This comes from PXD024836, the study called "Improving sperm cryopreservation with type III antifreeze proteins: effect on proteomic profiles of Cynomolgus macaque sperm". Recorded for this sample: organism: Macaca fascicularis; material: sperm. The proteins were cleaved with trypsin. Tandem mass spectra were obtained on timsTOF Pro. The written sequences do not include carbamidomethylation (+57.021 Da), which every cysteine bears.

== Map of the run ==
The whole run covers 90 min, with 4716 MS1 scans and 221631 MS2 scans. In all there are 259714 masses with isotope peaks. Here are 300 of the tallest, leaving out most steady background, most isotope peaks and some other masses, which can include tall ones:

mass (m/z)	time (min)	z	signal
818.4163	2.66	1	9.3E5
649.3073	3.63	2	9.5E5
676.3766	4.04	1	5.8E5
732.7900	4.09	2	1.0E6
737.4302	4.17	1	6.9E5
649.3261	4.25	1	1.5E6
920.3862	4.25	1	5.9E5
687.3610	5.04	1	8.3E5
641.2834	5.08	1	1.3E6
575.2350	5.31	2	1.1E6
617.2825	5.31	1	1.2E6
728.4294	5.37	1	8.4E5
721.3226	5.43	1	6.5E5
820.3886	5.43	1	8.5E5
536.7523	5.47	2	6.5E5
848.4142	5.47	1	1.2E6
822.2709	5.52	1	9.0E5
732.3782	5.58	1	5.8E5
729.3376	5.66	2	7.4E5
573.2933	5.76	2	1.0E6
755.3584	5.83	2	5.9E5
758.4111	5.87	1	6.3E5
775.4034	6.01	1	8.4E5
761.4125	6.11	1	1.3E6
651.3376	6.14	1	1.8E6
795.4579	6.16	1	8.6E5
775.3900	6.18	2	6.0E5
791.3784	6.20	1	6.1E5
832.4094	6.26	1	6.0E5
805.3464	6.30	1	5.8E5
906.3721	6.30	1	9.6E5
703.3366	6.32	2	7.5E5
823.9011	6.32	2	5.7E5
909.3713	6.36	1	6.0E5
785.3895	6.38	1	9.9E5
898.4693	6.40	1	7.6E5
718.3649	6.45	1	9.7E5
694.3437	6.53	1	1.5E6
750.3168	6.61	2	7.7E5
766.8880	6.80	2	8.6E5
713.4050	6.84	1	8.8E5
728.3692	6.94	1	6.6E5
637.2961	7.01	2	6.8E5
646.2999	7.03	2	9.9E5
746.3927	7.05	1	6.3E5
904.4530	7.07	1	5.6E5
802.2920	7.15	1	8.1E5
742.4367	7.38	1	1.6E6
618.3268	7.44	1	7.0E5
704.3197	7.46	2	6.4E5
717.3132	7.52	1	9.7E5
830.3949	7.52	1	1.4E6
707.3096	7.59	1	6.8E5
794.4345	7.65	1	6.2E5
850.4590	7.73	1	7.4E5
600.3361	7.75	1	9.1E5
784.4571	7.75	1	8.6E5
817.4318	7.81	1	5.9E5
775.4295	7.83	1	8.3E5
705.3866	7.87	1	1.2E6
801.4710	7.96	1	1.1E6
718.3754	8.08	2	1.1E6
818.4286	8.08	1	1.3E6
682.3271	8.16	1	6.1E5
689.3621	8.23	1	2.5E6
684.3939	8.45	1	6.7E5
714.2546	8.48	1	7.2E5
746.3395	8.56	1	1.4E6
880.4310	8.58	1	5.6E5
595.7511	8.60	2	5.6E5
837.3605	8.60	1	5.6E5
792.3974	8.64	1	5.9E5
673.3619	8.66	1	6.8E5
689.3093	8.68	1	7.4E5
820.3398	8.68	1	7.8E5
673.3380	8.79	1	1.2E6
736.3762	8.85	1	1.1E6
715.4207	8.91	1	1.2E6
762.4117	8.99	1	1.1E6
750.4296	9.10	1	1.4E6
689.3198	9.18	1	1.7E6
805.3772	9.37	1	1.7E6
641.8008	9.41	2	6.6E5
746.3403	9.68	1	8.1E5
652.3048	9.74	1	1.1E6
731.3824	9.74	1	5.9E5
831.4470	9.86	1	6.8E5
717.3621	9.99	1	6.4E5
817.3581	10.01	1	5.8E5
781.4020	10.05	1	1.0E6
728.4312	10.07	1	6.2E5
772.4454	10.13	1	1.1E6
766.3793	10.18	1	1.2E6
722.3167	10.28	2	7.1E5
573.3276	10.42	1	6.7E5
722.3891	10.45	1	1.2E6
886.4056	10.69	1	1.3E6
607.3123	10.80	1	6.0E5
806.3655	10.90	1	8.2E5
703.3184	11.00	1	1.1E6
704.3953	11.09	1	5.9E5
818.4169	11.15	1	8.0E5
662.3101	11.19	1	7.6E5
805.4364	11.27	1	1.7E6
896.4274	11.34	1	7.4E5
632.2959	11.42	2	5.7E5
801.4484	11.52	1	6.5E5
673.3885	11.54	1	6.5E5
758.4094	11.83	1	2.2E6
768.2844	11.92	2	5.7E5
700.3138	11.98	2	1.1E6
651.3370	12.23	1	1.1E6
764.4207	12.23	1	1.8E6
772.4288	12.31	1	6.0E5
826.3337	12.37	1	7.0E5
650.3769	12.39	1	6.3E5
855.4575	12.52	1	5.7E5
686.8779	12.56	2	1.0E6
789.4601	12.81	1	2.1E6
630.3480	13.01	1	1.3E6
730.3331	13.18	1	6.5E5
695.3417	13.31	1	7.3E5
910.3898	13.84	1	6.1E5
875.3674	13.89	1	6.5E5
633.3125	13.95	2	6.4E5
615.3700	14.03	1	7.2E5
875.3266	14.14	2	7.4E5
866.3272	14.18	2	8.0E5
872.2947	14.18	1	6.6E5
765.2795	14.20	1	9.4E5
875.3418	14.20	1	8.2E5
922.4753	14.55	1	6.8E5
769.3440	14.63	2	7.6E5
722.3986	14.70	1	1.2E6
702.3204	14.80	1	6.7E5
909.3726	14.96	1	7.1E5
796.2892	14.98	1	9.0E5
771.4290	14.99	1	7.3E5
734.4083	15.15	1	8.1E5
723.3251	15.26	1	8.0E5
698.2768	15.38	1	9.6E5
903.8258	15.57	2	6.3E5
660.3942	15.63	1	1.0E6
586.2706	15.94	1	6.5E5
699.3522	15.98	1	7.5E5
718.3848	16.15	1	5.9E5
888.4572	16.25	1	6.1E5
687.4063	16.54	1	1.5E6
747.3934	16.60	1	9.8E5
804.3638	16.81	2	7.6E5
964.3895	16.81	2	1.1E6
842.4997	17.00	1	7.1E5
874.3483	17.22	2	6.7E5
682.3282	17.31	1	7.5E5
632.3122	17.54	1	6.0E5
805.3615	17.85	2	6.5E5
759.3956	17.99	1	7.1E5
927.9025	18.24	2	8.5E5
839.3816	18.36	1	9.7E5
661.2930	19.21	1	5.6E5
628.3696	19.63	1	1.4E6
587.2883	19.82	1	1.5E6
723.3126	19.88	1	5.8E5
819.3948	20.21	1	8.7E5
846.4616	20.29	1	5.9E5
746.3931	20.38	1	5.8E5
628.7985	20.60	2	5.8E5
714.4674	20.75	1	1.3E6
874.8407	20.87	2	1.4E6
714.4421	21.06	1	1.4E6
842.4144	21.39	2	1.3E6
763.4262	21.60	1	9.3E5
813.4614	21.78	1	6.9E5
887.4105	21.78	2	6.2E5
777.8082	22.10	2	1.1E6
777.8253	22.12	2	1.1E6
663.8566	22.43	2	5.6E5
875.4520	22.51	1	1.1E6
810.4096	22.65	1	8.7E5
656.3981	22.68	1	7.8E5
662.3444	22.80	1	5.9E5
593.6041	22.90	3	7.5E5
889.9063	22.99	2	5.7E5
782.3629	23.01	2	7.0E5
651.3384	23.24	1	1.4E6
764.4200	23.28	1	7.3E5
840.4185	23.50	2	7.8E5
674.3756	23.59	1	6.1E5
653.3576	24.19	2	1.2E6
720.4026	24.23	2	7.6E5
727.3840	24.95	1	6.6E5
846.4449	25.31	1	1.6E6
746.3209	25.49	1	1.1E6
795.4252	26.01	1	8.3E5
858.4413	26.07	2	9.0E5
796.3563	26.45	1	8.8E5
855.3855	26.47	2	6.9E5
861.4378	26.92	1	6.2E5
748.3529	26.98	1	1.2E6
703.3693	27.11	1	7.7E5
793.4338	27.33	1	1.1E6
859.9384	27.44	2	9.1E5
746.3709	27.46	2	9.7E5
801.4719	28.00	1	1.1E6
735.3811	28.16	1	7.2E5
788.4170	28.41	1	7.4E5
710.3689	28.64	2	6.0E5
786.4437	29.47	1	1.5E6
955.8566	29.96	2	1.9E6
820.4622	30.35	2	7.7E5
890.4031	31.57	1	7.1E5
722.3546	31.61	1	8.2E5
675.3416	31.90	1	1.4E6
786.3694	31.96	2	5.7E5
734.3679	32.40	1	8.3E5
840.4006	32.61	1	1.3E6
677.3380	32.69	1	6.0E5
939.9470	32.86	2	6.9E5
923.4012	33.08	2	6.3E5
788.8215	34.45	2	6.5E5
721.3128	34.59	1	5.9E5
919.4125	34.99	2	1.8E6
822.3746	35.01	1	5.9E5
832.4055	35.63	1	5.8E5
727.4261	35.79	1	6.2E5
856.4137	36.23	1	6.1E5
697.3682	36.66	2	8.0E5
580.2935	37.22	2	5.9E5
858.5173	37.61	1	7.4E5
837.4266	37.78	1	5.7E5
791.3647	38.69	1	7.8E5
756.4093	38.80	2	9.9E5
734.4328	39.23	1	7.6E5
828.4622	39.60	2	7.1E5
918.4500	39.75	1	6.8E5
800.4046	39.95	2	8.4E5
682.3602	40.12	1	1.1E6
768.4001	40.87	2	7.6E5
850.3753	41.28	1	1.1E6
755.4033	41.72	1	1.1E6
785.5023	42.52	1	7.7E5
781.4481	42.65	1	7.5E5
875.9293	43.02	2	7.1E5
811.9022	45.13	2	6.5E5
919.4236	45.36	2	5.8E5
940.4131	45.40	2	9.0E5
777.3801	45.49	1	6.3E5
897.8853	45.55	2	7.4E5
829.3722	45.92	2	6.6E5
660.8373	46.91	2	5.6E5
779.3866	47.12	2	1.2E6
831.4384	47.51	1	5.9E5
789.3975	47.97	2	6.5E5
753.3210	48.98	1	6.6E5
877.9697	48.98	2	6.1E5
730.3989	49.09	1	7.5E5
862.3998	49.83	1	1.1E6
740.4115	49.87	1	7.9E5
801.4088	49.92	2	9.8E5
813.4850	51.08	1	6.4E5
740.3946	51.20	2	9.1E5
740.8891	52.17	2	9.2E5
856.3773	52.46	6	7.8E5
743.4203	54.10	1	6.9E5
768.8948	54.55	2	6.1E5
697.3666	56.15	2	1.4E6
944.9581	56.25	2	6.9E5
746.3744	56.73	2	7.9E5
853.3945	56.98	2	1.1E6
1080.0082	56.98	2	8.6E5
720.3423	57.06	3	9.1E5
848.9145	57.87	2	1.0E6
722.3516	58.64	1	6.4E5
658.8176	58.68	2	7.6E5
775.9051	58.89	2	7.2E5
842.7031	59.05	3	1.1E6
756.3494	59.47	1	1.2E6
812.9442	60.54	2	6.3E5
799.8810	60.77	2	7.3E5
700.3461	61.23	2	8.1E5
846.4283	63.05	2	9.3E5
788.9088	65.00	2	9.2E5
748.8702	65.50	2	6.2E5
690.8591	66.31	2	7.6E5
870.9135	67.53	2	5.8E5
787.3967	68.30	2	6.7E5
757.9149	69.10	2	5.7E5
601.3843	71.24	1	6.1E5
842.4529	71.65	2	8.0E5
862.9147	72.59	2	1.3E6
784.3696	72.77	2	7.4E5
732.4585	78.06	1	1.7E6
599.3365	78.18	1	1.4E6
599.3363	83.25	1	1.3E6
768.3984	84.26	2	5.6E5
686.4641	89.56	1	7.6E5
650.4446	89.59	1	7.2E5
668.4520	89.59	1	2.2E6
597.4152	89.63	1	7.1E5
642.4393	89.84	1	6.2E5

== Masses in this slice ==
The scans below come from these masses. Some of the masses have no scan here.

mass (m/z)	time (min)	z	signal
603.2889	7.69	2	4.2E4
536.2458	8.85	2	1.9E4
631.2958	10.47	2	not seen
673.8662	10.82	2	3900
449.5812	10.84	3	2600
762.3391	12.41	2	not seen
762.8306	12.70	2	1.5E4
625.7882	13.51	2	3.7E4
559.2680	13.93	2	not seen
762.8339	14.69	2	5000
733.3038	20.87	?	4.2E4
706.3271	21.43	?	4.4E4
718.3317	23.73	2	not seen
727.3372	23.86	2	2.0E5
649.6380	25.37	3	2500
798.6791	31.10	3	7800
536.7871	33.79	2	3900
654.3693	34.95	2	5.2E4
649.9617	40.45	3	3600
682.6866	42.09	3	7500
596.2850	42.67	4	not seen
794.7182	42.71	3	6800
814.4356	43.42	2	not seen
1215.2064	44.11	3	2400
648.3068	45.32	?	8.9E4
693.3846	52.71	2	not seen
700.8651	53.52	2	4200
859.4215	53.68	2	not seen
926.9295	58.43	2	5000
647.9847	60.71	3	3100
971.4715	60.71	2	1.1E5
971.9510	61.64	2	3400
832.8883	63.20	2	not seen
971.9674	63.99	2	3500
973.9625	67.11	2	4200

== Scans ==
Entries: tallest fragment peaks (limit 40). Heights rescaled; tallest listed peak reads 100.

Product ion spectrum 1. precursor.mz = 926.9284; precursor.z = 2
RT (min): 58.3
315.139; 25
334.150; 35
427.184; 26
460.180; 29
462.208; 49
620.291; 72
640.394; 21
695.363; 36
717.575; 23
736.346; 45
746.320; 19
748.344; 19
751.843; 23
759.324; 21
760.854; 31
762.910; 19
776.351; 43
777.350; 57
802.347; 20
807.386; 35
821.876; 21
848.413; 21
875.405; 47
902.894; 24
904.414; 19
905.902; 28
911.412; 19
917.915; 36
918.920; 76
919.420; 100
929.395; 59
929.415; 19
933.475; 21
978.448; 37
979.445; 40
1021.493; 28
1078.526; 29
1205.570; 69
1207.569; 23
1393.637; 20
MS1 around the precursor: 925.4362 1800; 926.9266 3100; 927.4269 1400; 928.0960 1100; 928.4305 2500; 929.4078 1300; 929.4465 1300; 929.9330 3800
Rank 1: WFQWQVNQMEEISK
Conf.: probable, 90%
Could also be: -
Peaks accounted for:
736.346: y6
978.448: y8
1205.570: y10
334.150: b2
462.208: b3
776.351: b5
875.405: b6
751.843: y12-17^2
759.324: b5-17
748.344: a5
917.915: precursor-18^2
979.445: y8 M+1

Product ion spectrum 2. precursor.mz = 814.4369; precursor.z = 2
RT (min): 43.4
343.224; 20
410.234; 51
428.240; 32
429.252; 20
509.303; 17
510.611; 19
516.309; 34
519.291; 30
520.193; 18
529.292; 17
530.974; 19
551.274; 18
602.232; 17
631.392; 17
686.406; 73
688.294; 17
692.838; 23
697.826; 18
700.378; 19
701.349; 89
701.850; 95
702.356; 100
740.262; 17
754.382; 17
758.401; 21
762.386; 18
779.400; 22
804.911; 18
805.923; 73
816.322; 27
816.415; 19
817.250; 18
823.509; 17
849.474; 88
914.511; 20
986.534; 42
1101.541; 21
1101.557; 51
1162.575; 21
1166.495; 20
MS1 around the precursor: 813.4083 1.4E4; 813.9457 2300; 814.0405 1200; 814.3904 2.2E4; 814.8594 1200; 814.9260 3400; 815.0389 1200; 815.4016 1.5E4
Rank 1: LINSVN[Deamidated]HYGLLIDR
Conf.: probable, 90%
Could also be: -
Peaks accounted for:
516.309: y4
849.474: y7
986.534: y8
1101.557: y9
701.349: y12^2
779.400: b7
692.838: y12-17^2
410.234: b4-18
509.303: b5-18
805.923: precursor-17^2
701.850: y12^2 M+1
702.356: y12^2 M+2

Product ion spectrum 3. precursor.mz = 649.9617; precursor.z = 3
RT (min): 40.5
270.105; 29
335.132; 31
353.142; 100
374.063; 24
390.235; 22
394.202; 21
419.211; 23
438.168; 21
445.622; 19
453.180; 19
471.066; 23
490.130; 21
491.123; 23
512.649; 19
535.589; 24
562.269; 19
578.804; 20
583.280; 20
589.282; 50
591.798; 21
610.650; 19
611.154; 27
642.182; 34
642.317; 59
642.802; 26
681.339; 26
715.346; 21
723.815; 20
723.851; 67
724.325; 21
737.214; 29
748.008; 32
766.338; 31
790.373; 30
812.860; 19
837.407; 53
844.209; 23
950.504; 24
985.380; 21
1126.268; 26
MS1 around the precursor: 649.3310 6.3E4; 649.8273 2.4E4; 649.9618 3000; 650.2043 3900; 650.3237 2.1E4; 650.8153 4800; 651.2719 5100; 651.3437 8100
Rank 1: [Gln->pyro-Glu]-QASTMYTTMLSHSHLEK
Conf.: probable, 90%
Could also be: -
Peaks accounted for:
837.407: y7
419.211: y7^2
950.504: y8
591.798: y10^2
642.317: y11^2
723.851: y12^2
270.105: b3
583.280: y10-17^2
715.346: y12-17^2
353.142: b4-18

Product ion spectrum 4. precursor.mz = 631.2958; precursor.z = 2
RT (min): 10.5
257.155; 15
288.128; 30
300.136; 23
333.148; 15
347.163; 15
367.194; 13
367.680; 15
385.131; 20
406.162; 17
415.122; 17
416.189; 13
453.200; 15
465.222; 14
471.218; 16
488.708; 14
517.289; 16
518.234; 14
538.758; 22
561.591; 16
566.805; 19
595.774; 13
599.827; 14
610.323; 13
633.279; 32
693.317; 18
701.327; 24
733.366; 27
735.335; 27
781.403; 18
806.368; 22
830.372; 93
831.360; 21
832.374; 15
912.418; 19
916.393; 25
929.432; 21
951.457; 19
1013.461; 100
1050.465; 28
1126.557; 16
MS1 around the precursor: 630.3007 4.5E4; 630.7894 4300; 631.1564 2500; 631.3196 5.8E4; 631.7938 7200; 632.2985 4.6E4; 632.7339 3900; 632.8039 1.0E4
Rank 1: ANFVHMDTAQK
Conf.: secure, 99%
Could also be: -
Peaks accounted for:
693.317: y6
347.163: y6^2
830.372: y7
929.432: y8
465.222: y8^2
538.758: y9^2
595.774: y10^2
333.148: b3
916.393: b8
912.418: y8-17

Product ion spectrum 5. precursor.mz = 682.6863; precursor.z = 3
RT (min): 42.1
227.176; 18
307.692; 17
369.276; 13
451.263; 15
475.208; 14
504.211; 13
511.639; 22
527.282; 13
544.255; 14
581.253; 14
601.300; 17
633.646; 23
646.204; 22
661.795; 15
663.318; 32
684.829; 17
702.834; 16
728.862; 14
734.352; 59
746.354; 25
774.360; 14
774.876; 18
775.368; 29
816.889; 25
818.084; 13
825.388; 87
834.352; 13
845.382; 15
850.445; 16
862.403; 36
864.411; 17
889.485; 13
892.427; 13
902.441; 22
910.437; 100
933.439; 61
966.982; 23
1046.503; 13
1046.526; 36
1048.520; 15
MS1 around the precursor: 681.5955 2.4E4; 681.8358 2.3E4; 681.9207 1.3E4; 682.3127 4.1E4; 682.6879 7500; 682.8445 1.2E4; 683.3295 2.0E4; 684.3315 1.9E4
Rank 1: LLGLTGSTEQIAQATHSYR
Conf.: secure, 99%
Could also be: -
Peaks accounted for:
663.318: y5
734.352: y6
862.403: y7
933.439: y8
1046.526: y9
702.834: y12^2
746.354: y13^2
774.876: y14^2
825.388: y15^2
910.437: y17^2
966.982: y18^2
227.176: b2
544.255: y4-18
845.382: y7-17
816.889: y15-17^2

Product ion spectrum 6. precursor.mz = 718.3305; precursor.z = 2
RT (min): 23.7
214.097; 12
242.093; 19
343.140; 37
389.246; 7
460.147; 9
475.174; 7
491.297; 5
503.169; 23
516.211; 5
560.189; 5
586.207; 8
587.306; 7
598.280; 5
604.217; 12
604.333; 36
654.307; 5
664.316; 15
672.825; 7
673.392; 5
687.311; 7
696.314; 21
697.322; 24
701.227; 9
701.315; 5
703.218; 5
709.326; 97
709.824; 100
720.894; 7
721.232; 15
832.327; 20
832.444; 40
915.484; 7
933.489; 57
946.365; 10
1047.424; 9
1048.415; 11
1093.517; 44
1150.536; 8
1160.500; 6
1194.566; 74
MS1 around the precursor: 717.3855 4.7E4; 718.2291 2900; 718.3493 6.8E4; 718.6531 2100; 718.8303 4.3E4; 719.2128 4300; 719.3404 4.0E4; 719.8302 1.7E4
Rank 1: not identified

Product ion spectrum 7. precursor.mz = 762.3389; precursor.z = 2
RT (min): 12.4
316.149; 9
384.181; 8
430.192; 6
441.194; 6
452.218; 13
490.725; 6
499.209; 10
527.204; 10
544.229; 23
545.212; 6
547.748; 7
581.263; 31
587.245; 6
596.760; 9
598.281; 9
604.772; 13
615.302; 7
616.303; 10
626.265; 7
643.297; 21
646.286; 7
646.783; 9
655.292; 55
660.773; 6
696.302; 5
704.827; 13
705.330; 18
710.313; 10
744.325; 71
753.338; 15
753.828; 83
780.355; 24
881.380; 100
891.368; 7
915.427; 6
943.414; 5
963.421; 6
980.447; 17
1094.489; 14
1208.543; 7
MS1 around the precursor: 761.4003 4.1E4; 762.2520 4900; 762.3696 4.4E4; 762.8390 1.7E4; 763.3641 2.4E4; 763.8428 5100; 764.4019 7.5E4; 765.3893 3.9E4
Rank 1: DVTNNVHYENYR
Conf.: secure, 99%
Could also be: -
Peaks accounted for:
452.218: y3
581.263: y4
744.325: y5
881.380: y6
441.194: y6^2
980.447: y7
490.725: y7^2
1094.489: y8
547.748: y8^2
1208.543: y9
604.772: y9^2
655.292: y10^2
704.827: y11^2
316.149: b3
430.192: b4
544.229: b5
643.297: b6
780.355: b7
943.414: b8
963.421: y7-17
646.286: y10-18^2
646.783: y10-17^2
527.204: b5-17
626.265: b6-17
615.302: a6
915.427: a8
753.338: precursor-18^2
753.828: precursor-17^2
705.330: y11^2 M+1

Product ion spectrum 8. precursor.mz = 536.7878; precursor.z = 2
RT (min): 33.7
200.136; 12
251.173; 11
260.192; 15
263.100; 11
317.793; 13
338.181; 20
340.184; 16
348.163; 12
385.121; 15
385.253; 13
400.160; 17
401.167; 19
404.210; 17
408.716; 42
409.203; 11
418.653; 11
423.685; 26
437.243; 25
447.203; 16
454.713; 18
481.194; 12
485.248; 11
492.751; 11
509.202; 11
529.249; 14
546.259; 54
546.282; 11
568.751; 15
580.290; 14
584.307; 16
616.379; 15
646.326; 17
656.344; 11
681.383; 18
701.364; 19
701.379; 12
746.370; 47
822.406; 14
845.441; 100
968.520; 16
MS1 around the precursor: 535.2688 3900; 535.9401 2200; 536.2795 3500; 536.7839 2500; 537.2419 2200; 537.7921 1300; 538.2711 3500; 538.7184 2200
Rank 1: NLVTVHFDK
Conf.: probable, 95%
Could also be: -
Peaks accounted for:
409.203: y3
546.259: y4
746.370: y6
845.441: y7
529.249: y4-17
200.136: a2
338.181: int TVH
400.160: int HFD
485.248: int TVHF

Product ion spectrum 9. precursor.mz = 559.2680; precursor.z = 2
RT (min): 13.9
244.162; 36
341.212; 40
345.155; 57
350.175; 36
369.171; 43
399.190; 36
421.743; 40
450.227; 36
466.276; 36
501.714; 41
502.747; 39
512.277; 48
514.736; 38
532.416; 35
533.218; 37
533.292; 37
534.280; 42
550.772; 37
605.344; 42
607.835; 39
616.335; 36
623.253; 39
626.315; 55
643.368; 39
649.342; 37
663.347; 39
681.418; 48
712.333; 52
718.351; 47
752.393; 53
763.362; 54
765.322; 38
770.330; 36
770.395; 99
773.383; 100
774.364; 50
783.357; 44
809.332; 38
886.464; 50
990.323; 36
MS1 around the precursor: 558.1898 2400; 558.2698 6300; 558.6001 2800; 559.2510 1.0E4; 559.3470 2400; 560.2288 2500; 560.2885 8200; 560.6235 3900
Rank 1: CALFQVDHK
Conf.: outside chance, 35%
Could also be: -
Peaks accounted for:
626.315: y5
773.383: y6
886.464: y7
345.155: b3
550.772: precursor-17^2

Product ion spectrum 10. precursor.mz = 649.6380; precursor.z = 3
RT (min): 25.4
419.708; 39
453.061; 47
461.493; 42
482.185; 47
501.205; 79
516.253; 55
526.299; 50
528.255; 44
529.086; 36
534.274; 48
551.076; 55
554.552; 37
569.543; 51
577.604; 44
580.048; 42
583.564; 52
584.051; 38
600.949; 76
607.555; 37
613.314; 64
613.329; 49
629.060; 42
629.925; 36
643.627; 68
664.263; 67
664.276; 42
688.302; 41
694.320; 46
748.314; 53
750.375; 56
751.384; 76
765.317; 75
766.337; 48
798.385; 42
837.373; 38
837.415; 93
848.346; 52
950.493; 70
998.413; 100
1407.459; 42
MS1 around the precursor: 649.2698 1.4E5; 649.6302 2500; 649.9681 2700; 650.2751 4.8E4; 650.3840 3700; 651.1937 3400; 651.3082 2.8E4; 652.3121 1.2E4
Rank 1: QASTMYTT[Dehydrated]MLSHSHLEK
Conf.: uncertain, 50%
Could also be: QASTMYT[Dehydrated]TMLSHSHLEK (outside chance, 25%); QAST[Dehydrated]MYTTMLSHSHLEK (outside chance, 5%)
Peaks accounted for (best match):
526.299: y4
613.329: y5
750.375: y6
837.415: y7
950.493: y8
501.205: b5-18
664.276: b6-18
765.317: b7-18
848.346: b8-18
643.627: precursor-18^3

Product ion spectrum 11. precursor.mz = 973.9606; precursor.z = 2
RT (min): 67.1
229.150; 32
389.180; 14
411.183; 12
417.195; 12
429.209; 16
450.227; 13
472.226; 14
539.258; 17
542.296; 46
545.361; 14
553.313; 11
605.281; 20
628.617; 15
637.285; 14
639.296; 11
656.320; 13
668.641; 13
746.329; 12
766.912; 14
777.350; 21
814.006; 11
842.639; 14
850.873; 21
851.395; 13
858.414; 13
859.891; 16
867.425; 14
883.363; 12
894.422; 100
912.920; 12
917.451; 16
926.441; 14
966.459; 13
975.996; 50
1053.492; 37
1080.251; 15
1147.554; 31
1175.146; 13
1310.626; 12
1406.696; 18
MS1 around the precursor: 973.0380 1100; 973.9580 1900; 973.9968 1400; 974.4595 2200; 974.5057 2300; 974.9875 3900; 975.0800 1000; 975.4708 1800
Rank 1: EEGSAHLAVPGVYFTCPL
Conf.: favoured, 80%
Could also be: -
Peaks accounted for:
229.150: y2
389.180: y3
637.285: y5
1053.492: y9
894.422: b9
1147.554: b12
1310.626: b13
859.891: b16^2
472.226: y4-18
777.350: b8-18
850.873: b16-18^2

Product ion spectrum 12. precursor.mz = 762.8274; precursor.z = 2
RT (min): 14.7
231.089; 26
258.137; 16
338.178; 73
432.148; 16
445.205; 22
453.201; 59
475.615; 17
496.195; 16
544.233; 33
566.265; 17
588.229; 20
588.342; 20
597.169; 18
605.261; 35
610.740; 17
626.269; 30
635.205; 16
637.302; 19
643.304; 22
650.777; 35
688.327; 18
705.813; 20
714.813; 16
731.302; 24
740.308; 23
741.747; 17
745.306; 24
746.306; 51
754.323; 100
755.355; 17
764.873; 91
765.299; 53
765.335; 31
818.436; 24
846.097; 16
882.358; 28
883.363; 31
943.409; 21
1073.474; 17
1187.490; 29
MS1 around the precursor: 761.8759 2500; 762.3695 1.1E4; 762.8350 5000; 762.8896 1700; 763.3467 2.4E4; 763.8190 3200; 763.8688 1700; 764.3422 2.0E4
Relative to scan 7, the neutral mass is about 0.98 Da heavier. Shared peaks include scan 7's b5, b6 and b8. Shifted by that mass, divided by the ion's charge: scan 7's y3 to 453.201, y5 to 745.306, y6 to 882.358, y9^2 to 605.261.
Rank 1: DVTNNVHYEN[Deamidated]YR
Conf.: secure, 99%
Could also be: -
Peaks accounted for:
338.178: y2
453.201: y3
745.306: y5
882.358: y6
605.261: y9^2
544.233: b5
643.304: b6
943.409: b8
1187.490: b10
626.269: b6-17
754.323: precursor-17^2
883.363: y6 M+1

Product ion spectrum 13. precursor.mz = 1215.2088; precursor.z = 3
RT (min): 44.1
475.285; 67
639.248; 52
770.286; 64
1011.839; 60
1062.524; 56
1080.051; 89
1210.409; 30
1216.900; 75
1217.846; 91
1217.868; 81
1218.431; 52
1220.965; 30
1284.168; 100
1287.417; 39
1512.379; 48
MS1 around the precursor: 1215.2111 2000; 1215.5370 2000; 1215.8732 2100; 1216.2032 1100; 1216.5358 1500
Rank 1: unidentified

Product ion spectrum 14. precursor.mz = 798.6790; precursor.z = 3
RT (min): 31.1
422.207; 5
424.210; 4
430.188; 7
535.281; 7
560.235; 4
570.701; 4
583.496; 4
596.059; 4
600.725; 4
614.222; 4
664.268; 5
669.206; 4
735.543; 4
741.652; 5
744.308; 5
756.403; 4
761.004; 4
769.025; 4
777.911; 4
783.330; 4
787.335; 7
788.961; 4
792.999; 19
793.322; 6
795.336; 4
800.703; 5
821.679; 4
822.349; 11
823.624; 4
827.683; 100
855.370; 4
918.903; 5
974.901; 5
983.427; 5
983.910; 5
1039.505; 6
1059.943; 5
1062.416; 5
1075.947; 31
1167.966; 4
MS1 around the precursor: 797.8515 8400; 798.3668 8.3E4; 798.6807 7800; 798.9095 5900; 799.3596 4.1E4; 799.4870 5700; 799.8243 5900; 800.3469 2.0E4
Rank 1: DKGEEQCQDHQELDFISGMK
Conf.: probable, 85%
Could also be: -
Peaks accounted for:
422.207: y4
535.281: y5
1039.505: y9
1075.947: y18^2
430.188: b4
614.222: b10^2
792.999: precursor-17^3

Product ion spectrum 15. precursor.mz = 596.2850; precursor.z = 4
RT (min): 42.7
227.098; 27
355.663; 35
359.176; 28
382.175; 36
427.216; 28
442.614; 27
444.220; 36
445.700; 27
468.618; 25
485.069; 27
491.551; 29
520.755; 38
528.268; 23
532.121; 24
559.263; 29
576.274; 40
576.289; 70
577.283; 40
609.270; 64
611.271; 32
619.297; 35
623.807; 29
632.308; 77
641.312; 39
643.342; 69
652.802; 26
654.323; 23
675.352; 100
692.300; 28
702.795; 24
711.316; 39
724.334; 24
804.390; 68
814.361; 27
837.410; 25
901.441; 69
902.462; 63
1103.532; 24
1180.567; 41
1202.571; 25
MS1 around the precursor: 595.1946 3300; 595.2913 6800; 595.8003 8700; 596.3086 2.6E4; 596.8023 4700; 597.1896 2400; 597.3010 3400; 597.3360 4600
Rank 1: PPNYHTPPYLTAEPEVTYHR
Conf.: probable, 90%
Could also be: -
Peaks accounted for:
576.289: y4
675.352: y5
804.390: y6
901.441: y7
1202.571: y10
609.270: b5
355.663: b6^2
1180.567: b10
641.312: b11^2
559.263: y4-17
692.300: b6-18
632.308: b11-18^2
427.216: int PEVT
643.342: int PPYLTA

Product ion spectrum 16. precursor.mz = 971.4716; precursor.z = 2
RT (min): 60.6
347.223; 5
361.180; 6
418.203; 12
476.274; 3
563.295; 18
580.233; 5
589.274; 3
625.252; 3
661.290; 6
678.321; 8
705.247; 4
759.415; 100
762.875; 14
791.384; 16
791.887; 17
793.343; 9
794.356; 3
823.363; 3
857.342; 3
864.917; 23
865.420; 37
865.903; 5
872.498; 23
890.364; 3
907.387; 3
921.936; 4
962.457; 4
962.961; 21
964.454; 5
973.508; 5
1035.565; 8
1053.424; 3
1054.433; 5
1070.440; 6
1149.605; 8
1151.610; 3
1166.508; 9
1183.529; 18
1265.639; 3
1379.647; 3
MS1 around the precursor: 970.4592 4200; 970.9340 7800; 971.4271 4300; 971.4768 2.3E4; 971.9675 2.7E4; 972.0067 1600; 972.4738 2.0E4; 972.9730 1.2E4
Rank 1: VNFGPYDNYIPVSELSK
Conf.: secure, 99%
Could also be: -
Peaks accounted for:
347.223: y3
563.295: y5
759.415: y7
872.498: y8
1035.565: y9
1149.605: y10
762.875: y13^2
791.384: y14^2
864.917: y15^2
921.936: y16^2
361.180: b3
418.203: b4
678.321: b6
793.343: b7
907.387: b8
1070.440: b9
1183.529: b10
1379.647: b12
661.290: b6-17
890.364: b8-17
1053.424: b9-17
1166.508: b10-17
962.457: precursor-18^2
962.961: precursor-17^2
791.887: y14^2 M+1
865.420: y15^2 M+1

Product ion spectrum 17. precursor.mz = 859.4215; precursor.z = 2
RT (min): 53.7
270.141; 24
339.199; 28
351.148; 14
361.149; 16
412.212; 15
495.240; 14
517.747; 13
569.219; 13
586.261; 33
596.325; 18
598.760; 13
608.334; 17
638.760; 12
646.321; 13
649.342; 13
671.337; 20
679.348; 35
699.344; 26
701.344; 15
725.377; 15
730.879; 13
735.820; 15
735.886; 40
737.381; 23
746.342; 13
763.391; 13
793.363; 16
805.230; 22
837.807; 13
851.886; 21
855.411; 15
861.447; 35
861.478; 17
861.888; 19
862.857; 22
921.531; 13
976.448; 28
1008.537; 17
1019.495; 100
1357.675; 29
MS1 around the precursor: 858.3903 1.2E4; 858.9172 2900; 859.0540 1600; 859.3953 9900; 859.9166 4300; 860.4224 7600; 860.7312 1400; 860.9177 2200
Rank 1: SCIPQIPEIQKEEF
Conf.: favoured, 70%
Could also be: -
Peaks accounted for:
1019.495: y8
679.348: y11^2
735.886: y12^2
361.149: b3
586.261: b5
699.344: b6
339.199: int IPQ
725.377: int PEIQKE

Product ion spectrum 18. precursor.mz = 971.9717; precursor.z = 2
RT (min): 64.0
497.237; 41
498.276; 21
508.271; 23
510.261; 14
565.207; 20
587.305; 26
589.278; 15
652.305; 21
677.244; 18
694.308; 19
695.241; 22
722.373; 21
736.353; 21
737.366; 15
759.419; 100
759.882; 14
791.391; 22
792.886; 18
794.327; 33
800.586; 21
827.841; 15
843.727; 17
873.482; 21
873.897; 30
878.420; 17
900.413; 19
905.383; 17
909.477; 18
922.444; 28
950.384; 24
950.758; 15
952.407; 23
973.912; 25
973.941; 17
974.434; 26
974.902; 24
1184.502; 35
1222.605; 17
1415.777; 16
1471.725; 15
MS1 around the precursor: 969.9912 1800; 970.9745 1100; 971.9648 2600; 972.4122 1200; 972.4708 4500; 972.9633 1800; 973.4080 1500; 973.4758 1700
Rank 1: VNFGPYDNYIPVSELSK picked at isotope +1
Conf.: outside chance, 30%
Could also be: VN[Deamidated]FGPYDNYIPVSELSK (outside chance, 10%)
Peaks accounted for (best match):
759.419: y7
791.391: y14^2

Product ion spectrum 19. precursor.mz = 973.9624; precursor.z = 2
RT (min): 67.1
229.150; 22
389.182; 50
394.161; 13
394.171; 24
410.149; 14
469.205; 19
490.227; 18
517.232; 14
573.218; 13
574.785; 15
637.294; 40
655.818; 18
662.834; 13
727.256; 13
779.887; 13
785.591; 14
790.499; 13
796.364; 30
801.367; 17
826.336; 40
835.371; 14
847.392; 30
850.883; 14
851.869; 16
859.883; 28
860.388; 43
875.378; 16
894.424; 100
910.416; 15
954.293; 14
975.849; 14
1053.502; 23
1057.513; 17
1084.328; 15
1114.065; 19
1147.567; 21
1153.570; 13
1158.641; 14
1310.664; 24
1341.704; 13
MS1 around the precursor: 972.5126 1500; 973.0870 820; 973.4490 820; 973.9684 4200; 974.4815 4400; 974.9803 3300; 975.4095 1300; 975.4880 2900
Rank 1: EEGSAHLAVPGVYFTCPL
Conf.: uncertain, 60%
Could also be: -
Peaks accounted for:
229.150: y2
389.182: y3
490.227: y4
637.294: y5
1053.502: y9
894.424: b9
1147.567: b12
1310.664: b13
655.818: b13^2
779.887: b15^2
859.883: b16^2
850.883: b16-18^2
860.388: b16^2 M+1

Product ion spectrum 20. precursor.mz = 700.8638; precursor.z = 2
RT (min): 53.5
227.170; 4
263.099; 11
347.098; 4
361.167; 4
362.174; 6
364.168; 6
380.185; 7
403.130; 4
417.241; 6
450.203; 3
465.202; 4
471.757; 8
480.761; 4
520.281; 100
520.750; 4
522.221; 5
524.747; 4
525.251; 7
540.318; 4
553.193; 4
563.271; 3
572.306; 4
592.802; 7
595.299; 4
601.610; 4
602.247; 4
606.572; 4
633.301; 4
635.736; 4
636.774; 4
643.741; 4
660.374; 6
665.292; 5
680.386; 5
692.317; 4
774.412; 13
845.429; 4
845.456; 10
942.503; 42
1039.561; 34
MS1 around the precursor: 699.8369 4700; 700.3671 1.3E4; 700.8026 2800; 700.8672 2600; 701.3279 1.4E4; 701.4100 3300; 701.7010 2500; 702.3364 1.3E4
Rank 1: FDVPPANSVLWR
Conf.: secure, 99%
Could also be: -
Peaks accounted for:
660.374: y5
774.412: y6
845.456: y7
942.503: y8
471.757: y8^2
1039.561: y9
520.281: y9^2
263.099: b2

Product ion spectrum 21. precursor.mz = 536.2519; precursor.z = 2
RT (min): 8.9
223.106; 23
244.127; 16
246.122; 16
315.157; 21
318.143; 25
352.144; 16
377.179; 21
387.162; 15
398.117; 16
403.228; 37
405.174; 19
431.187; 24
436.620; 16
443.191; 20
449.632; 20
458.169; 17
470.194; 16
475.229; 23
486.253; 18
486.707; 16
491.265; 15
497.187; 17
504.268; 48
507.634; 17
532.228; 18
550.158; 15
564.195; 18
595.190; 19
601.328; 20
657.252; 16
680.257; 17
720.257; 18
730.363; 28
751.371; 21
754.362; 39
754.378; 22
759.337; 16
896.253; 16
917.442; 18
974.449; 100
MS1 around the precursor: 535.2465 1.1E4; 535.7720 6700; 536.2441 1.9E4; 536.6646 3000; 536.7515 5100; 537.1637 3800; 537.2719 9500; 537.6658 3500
Rank 1: PGYSYTAANK
Conf.: secure, 99%
Could also be: -
Peaks accounted for:
403.228: y4
504.268: y5
754.378: y7
917.442: y8
974.449: y9
318.143: b3
405.174: b4
244.127: y2-17
387.162: b4-18
377.179: a4

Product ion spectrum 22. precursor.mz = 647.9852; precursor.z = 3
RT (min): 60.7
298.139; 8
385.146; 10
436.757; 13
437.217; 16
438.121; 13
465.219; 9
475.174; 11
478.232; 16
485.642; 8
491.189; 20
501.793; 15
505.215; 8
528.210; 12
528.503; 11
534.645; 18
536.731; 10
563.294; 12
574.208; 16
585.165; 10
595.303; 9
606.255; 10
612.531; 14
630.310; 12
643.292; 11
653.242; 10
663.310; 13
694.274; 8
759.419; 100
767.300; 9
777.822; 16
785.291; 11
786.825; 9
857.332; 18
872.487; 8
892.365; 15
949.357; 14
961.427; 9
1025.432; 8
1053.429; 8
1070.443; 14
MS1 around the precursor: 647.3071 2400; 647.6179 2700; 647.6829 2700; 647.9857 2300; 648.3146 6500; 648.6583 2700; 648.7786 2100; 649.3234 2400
The same neutral mass as scan 16, in a different charge state and at about the same time. Shared peaks include scan 16's b9, y5 and y7.
Rank 1: VNFGPYDNYIPVSELSK
Conf.: uncertain, 60%
Could also be: -
Peaks accounted for:
563.294: y5
759.419: y7
436.757: y8^2
1070.443: b9
1053.429: b9-17

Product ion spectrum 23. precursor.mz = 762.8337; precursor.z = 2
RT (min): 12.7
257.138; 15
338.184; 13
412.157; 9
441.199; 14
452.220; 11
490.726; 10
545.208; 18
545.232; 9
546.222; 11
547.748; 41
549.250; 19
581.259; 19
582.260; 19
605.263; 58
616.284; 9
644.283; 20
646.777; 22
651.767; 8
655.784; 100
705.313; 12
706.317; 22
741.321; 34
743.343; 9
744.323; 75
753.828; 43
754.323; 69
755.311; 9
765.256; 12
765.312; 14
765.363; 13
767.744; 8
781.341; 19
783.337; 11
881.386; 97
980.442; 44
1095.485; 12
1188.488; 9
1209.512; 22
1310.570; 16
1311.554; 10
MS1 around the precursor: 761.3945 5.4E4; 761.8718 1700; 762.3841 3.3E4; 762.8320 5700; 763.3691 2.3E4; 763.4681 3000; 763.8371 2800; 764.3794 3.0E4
Compared with scan 7, this peptide measures about 0.99 Da heavier. Recurring here: that scan's y3, y4, y5, y6, y6^2, y7 and y7^2. Moved by the same mass: that scan's b5 to 545.208, b6 to 644.283, b7 to 781.341, y8 to 1095.485, y9 to 1209.512.
Rank 1: DVTNN[Deamidated]VHYENYR
Conf.: favoured, 65%
Could also be: DVTN[Deamidated]NVHYENYR (outside chance, 30%)
Peaks accounted for (best match):
338.184: y2
452.220: y3
581.259: y4
744.323: y5
881.386: y6
441.199: y6^2
980.442: y7
490.726: y7^2
1095.485: y8
1209.512: y9
605.263: y9^2
1310.570: y10
655.784: y10^2
705.313: y11^2
545.208: b5
644.283: b6
781.341: b7
646.777: y10-18^2
616.284: a6
753.828: precursor-18^2
754.323: precursor-17^2

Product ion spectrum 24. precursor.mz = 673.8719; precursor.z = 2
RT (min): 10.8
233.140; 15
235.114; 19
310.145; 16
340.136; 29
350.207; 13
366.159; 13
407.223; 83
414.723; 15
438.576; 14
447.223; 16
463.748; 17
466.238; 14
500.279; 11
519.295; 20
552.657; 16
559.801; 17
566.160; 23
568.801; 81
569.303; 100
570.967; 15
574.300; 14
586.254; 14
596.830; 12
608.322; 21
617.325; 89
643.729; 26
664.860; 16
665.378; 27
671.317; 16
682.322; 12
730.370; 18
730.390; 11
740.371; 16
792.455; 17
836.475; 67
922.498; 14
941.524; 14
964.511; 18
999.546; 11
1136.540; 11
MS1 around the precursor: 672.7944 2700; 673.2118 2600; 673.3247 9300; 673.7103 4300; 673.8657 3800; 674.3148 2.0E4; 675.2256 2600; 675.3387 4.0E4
Rank 1: IPHYTSLKPYK
Conf.: secure, 99%
Could also be: -
Peaks accounted for:
407.223: y3
836.475: y7
999.546: y8
500.279: y8^2
568.801: y9^2
617.325: y10^2
519.295: b9^2
559.801: y9-18^2
608.322: y10-18^2
922.498: b8-18
664.860: precursor-18^2
235.114: int PH
586.254: int PHYTS
569.303: y9^2 M+1

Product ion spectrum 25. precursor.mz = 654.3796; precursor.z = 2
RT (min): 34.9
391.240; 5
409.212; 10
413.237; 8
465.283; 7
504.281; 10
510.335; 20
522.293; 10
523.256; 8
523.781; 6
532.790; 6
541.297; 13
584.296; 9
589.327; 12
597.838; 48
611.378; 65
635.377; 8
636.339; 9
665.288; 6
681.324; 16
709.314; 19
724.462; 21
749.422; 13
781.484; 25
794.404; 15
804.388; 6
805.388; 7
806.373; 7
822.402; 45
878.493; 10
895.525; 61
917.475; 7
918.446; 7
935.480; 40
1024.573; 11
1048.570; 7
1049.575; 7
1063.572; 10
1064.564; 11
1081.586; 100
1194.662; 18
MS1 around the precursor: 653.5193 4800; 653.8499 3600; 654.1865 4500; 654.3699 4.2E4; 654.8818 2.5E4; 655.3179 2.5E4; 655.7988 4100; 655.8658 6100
Rank 1: ILGENGITHLIK
Conf.: secure, 99%
Could also be: -
Peaks accounted for:
510.335: y4
611.378: y5
724.462: y6
781.484: y7
391.240: y7^2
895.525: y8
1024.573: y9
1081.586: y10
541.297: y10^2
1194.662: y11
597.838: y11^2
413.237: b4
584.296: b6
935.480: b9
1048.570: b10
878.493: y8-17
1063.572: y10-18
1064.564: y10-17
532.790: y10-17^2
589.327: y11-17^2
917.475: b9-18
918.446: b9-17
409.212: int GITH
1049.575: b10 M+1

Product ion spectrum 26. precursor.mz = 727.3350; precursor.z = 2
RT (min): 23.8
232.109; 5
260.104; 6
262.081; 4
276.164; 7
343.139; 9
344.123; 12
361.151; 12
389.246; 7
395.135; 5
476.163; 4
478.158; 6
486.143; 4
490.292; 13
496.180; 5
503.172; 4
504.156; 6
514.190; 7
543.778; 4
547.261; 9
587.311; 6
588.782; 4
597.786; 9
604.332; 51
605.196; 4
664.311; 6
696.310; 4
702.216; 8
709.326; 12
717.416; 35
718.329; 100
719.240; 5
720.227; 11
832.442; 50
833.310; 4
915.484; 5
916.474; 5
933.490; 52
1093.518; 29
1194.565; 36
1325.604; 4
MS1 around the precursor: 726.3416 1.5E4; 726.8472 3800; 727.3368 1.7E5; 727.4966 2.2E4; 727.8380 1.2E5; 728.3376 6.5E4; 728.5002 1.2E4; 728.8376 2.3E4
Rank 1: QMTCTDINTLTR
Conf.: secure, 99%
Could also be: -
Peaks accounted for:
276.164: y2
389.246: y3
490.292: y4
604.332: y5
717.416: y6
832.442: y7
933.490: y8
1093.518: y9
547.261: y9^2
1194.565: y10
597.786: y10^2
1325.604: y11
260.104: b2
361.151: b3
587.311: y5-17
915.484: y8-18
588.782: y10-18^2
343.139: b3-18
344.123: b3-17
503.172: b4-18
504.156: b4-17
605.196: b5-17
719.240: b6-18
720.227: b6-17
833.310: b7-17
232.109: a2
718.329: precursor-18^2
262.081: int TC
478.158: int TCTD

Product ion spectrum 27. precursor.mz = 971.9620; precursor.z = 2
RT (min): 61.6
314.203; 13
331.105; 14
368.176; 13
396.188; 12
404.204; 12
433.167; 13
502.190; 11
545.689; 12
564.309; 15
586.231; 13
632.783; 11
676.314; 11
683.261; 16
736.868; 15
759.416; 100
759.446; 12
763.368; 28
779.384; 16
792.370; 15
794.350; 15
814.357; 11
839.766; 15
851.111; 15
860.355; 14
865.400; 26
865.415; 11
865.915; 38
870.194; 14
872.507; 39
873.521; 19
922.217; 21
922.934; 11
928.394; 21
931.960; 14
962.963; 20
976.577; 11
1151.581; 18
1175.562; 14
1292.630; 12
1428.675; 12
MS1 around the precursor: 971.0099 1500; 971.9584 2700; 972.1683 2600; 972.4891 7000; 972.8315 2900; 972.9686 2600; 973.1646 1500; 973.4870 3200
Compared with scan 16, the neutral mass is about 0.98 Da heavier. Recurring here: scan 16's y7 and y8. Shifted by that mass, divided by the ion's charge: that scan's y13^2 to 763.368, y15^2 to 865.415.
Rank 1: VNFGPYDN[Deamidated]YIPVSELSK
Conf.: favoured, 80%
Could also be: -
Peaks accounted for:
759.416: y7
872.507: y8
1428.675: y12
763.368: y13^2
865.415: y15^2
962.963: precursor-18^2
433.167: int GPYD

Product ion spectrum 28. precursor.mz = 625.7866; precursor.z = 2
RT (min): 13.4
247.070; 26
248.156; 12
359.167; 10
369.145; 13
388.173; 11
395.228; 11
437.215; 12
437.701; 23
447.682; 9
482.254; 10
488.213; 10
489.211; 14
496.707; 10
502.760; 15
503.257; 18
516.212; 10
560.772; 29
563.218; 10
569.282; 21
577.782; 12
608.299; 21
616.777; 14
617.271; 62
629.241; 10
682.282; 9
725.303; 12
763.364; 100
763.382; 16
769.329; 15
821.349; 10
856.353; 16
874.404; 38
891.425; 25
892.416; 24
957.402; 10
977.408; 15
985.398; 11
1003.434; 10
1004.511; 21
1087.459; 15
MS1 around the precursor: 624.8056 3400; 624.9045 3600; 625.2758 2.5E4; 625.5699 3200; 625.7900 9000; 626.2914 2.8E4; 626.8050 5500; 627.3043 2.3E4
Rank 1: MDLQHGSSFTK
Conf.: secure, 99%
Could also be: -
Peaks accounted for:
248.156: y2
395.228: y3
482.254: y4
569.282: y5
763.382: y7
891.425: y8
1004.511: y9
502.760: y9^2
247.070: b2
488.213: b4
682.282: b6
769.329: b7
856.353: b8
1003.434: b9
608.299: y6-18
874.404: y8-17
437.215: y8-18^2
437.701: y8-17^2
985.398: b9-18
1087.459: b10-17
616.777: precursor-18^2
617.271: precursor-17^2
503.257: y9^2 M+1

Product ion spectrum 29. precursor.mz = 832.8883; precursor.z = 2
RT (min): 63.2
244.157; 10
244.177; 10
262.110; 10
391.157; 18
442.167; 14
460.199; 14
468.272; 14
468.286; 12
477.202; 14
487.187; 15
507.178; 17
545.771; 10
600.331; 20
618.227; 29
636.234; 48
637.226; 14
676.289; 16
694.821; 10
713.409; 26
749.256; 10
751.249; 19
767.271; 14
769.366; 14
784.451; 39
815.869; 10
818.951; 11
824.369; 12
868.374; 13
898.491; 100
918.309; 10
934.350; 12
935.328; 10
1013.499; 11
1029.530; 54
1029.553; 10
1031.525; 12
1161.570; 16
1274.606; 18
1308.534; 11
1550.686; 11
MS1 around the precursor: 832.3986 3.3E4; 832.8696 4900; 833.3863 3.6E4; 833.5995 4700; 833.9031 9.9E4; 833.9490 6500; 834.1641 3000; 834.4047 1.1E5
Rank 1: ENFNMMNALDQLPK
Conf.: secure, 99%
Could also be: -
Peaks accounted for:
600.331: y5
713.409: y6
784.451: y7
898.491: y8
1029.530: y9
1274.606: y11
391.157: b3
636.234: b5
767.271: b6
1308.534: b11
468.286: y4-17
487.187: b4-18
618.227: b5-18
749.256: b6-18
934.350: b8-18
935.328: b8-17
824.369: precursor-17^2

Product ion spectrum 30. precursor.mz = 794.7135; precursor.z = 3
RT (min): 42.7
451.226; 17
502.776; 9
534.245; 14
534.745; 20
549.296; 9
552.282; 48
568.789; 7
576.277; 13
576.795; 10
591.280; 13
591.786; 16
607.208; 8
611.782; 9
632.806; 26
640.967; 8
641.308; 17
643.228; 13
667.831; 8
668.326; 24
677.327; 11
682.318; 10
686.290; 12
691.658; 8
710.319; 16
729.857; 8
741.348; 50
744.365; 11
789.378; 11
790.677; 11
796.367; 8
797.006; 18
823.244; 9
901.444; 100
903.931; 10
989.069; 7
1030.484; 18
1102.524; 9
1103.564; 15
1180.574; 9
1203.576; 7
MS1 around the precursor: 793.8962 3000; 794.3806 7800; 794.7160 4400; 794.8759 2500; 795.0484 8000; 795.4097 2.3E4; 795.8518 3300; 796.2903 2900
Same neutral mass as scan 15, in a different charge state and at about the same time. The peaks in common include scan 15's b10, b11^2, y4 and y7.
Rank 1: PPNYHTPPYLTAEPEVTYHR
Conf.: probable, 90%
Could also be: -
Peaks accounted for:
576.277: y4
901.444: y7
451.226: y7^2
1030.484: y8
710.319: b6
534.245: b9^2
1180.574: b10
641.308: b11^2
741.348: b13^2
903.931: b16^2
667.831: b12-18^2

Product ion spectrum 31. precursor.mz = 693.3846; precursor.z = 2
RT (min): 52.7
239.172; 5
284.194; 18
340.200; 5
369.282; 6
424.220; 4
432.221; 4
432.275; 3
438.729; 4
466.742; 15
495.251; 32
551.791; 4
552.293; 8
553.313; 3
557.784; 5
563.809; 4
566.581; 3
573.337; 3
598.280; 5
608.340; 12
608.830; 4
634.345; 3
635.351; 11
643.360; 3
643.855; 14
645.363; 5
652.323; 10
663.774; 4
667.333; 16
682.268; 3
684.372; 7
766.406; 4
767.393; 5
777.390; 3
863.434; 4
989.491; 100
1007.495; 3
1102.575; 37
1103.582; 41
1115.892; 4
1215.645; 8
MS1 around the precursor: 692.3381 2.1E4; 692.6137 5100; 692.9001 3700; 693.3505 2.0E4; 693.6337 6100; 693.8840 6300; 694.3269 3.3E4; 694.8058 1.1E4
Rank 1: VALIGS[Dehydrated]PVDLTYR
Conf.: probable, 85%
Could also be: -
Peaks accounted for:
667.333: y5
766.406: y6
466.742: y8^2
989.491: y9
495.251: y9^2
1102.575: y10
551.791: y10^2
1215.645: y11
608.340: y11^2
643.855: y12^2
284.194: b3
684.372: precursor-18^2
1103.582: y10 M+1

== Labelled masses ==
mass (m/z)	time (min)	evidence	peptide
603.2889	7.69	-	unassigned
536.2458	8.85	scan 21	PGYSYTAANK
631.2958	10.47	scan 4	ANFVHMDTAQK
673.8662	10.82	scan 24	IPHYTSLKPYK
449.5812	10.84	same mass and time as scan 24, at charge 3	IPHYTSLKPYK
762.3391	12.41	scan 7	DVTNNVHYENYR
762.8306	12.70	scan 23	DVTNN[Deamidated]VHYENYR (site uncertain)
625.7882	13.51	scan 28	MDLQHGSSFTK
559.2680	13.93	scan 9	CALFQVDHK (only a guess)
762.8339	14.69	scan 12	DVTNNVHYEN[Deamidated]YR
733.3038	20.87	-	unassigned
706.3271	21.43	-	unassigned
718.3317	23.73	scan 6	unassigned
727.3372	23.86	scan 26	QMTCTDINTLTR
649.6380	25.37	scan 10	QASTMYTT[Dehydrated]MLSHSHLEK (site uncertain)
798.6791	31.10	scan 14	DKGEEQCQDHQELDFISGMK
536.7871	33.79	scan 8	NLVTVHFDK
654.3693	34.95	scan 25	ILGENGITHLIK
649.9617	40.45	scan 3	[Gln->pyro-Glu]-QASTMYTTMLSHSHLEK
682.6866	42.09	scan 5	LLGLTGSTEQIAQATHSYR
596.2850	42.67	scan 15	PPNYHTPPYLTAEPEVTYHR
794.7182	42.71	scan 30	PPNYHTPPYLTAEPEVTYHR
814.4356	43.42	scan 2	LINSVN[Deamidated]HYGLLIDR
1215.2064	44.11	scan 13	unassigned
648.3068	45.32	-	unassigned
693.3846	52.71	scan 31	VALIGS[Dehydrated]PVDLTYR
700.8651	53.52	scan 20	FDVPPANSVLWR
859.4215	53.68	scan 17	SCIPQIPEIQKEEF (uncertain)
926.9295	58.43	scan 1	WFQWQVNQMEEISK
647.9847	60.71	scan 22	VNFGPYDNYIPVSELSK (uncertain)
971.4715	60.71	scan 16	VNFGPYDNYIPVSELSK
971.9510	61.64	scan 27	VNFGPYDN[Deamidated]YIPVSELSK (uncertain)
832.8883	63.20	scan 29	ENFNMMNALDQLPK
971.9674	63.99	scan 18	VNFGPYDNYIPVSELSK picked at isotope +1 (only a guess)
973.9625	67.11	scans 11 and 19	EEGSAHLAVPGVYFTCPL (uncertain)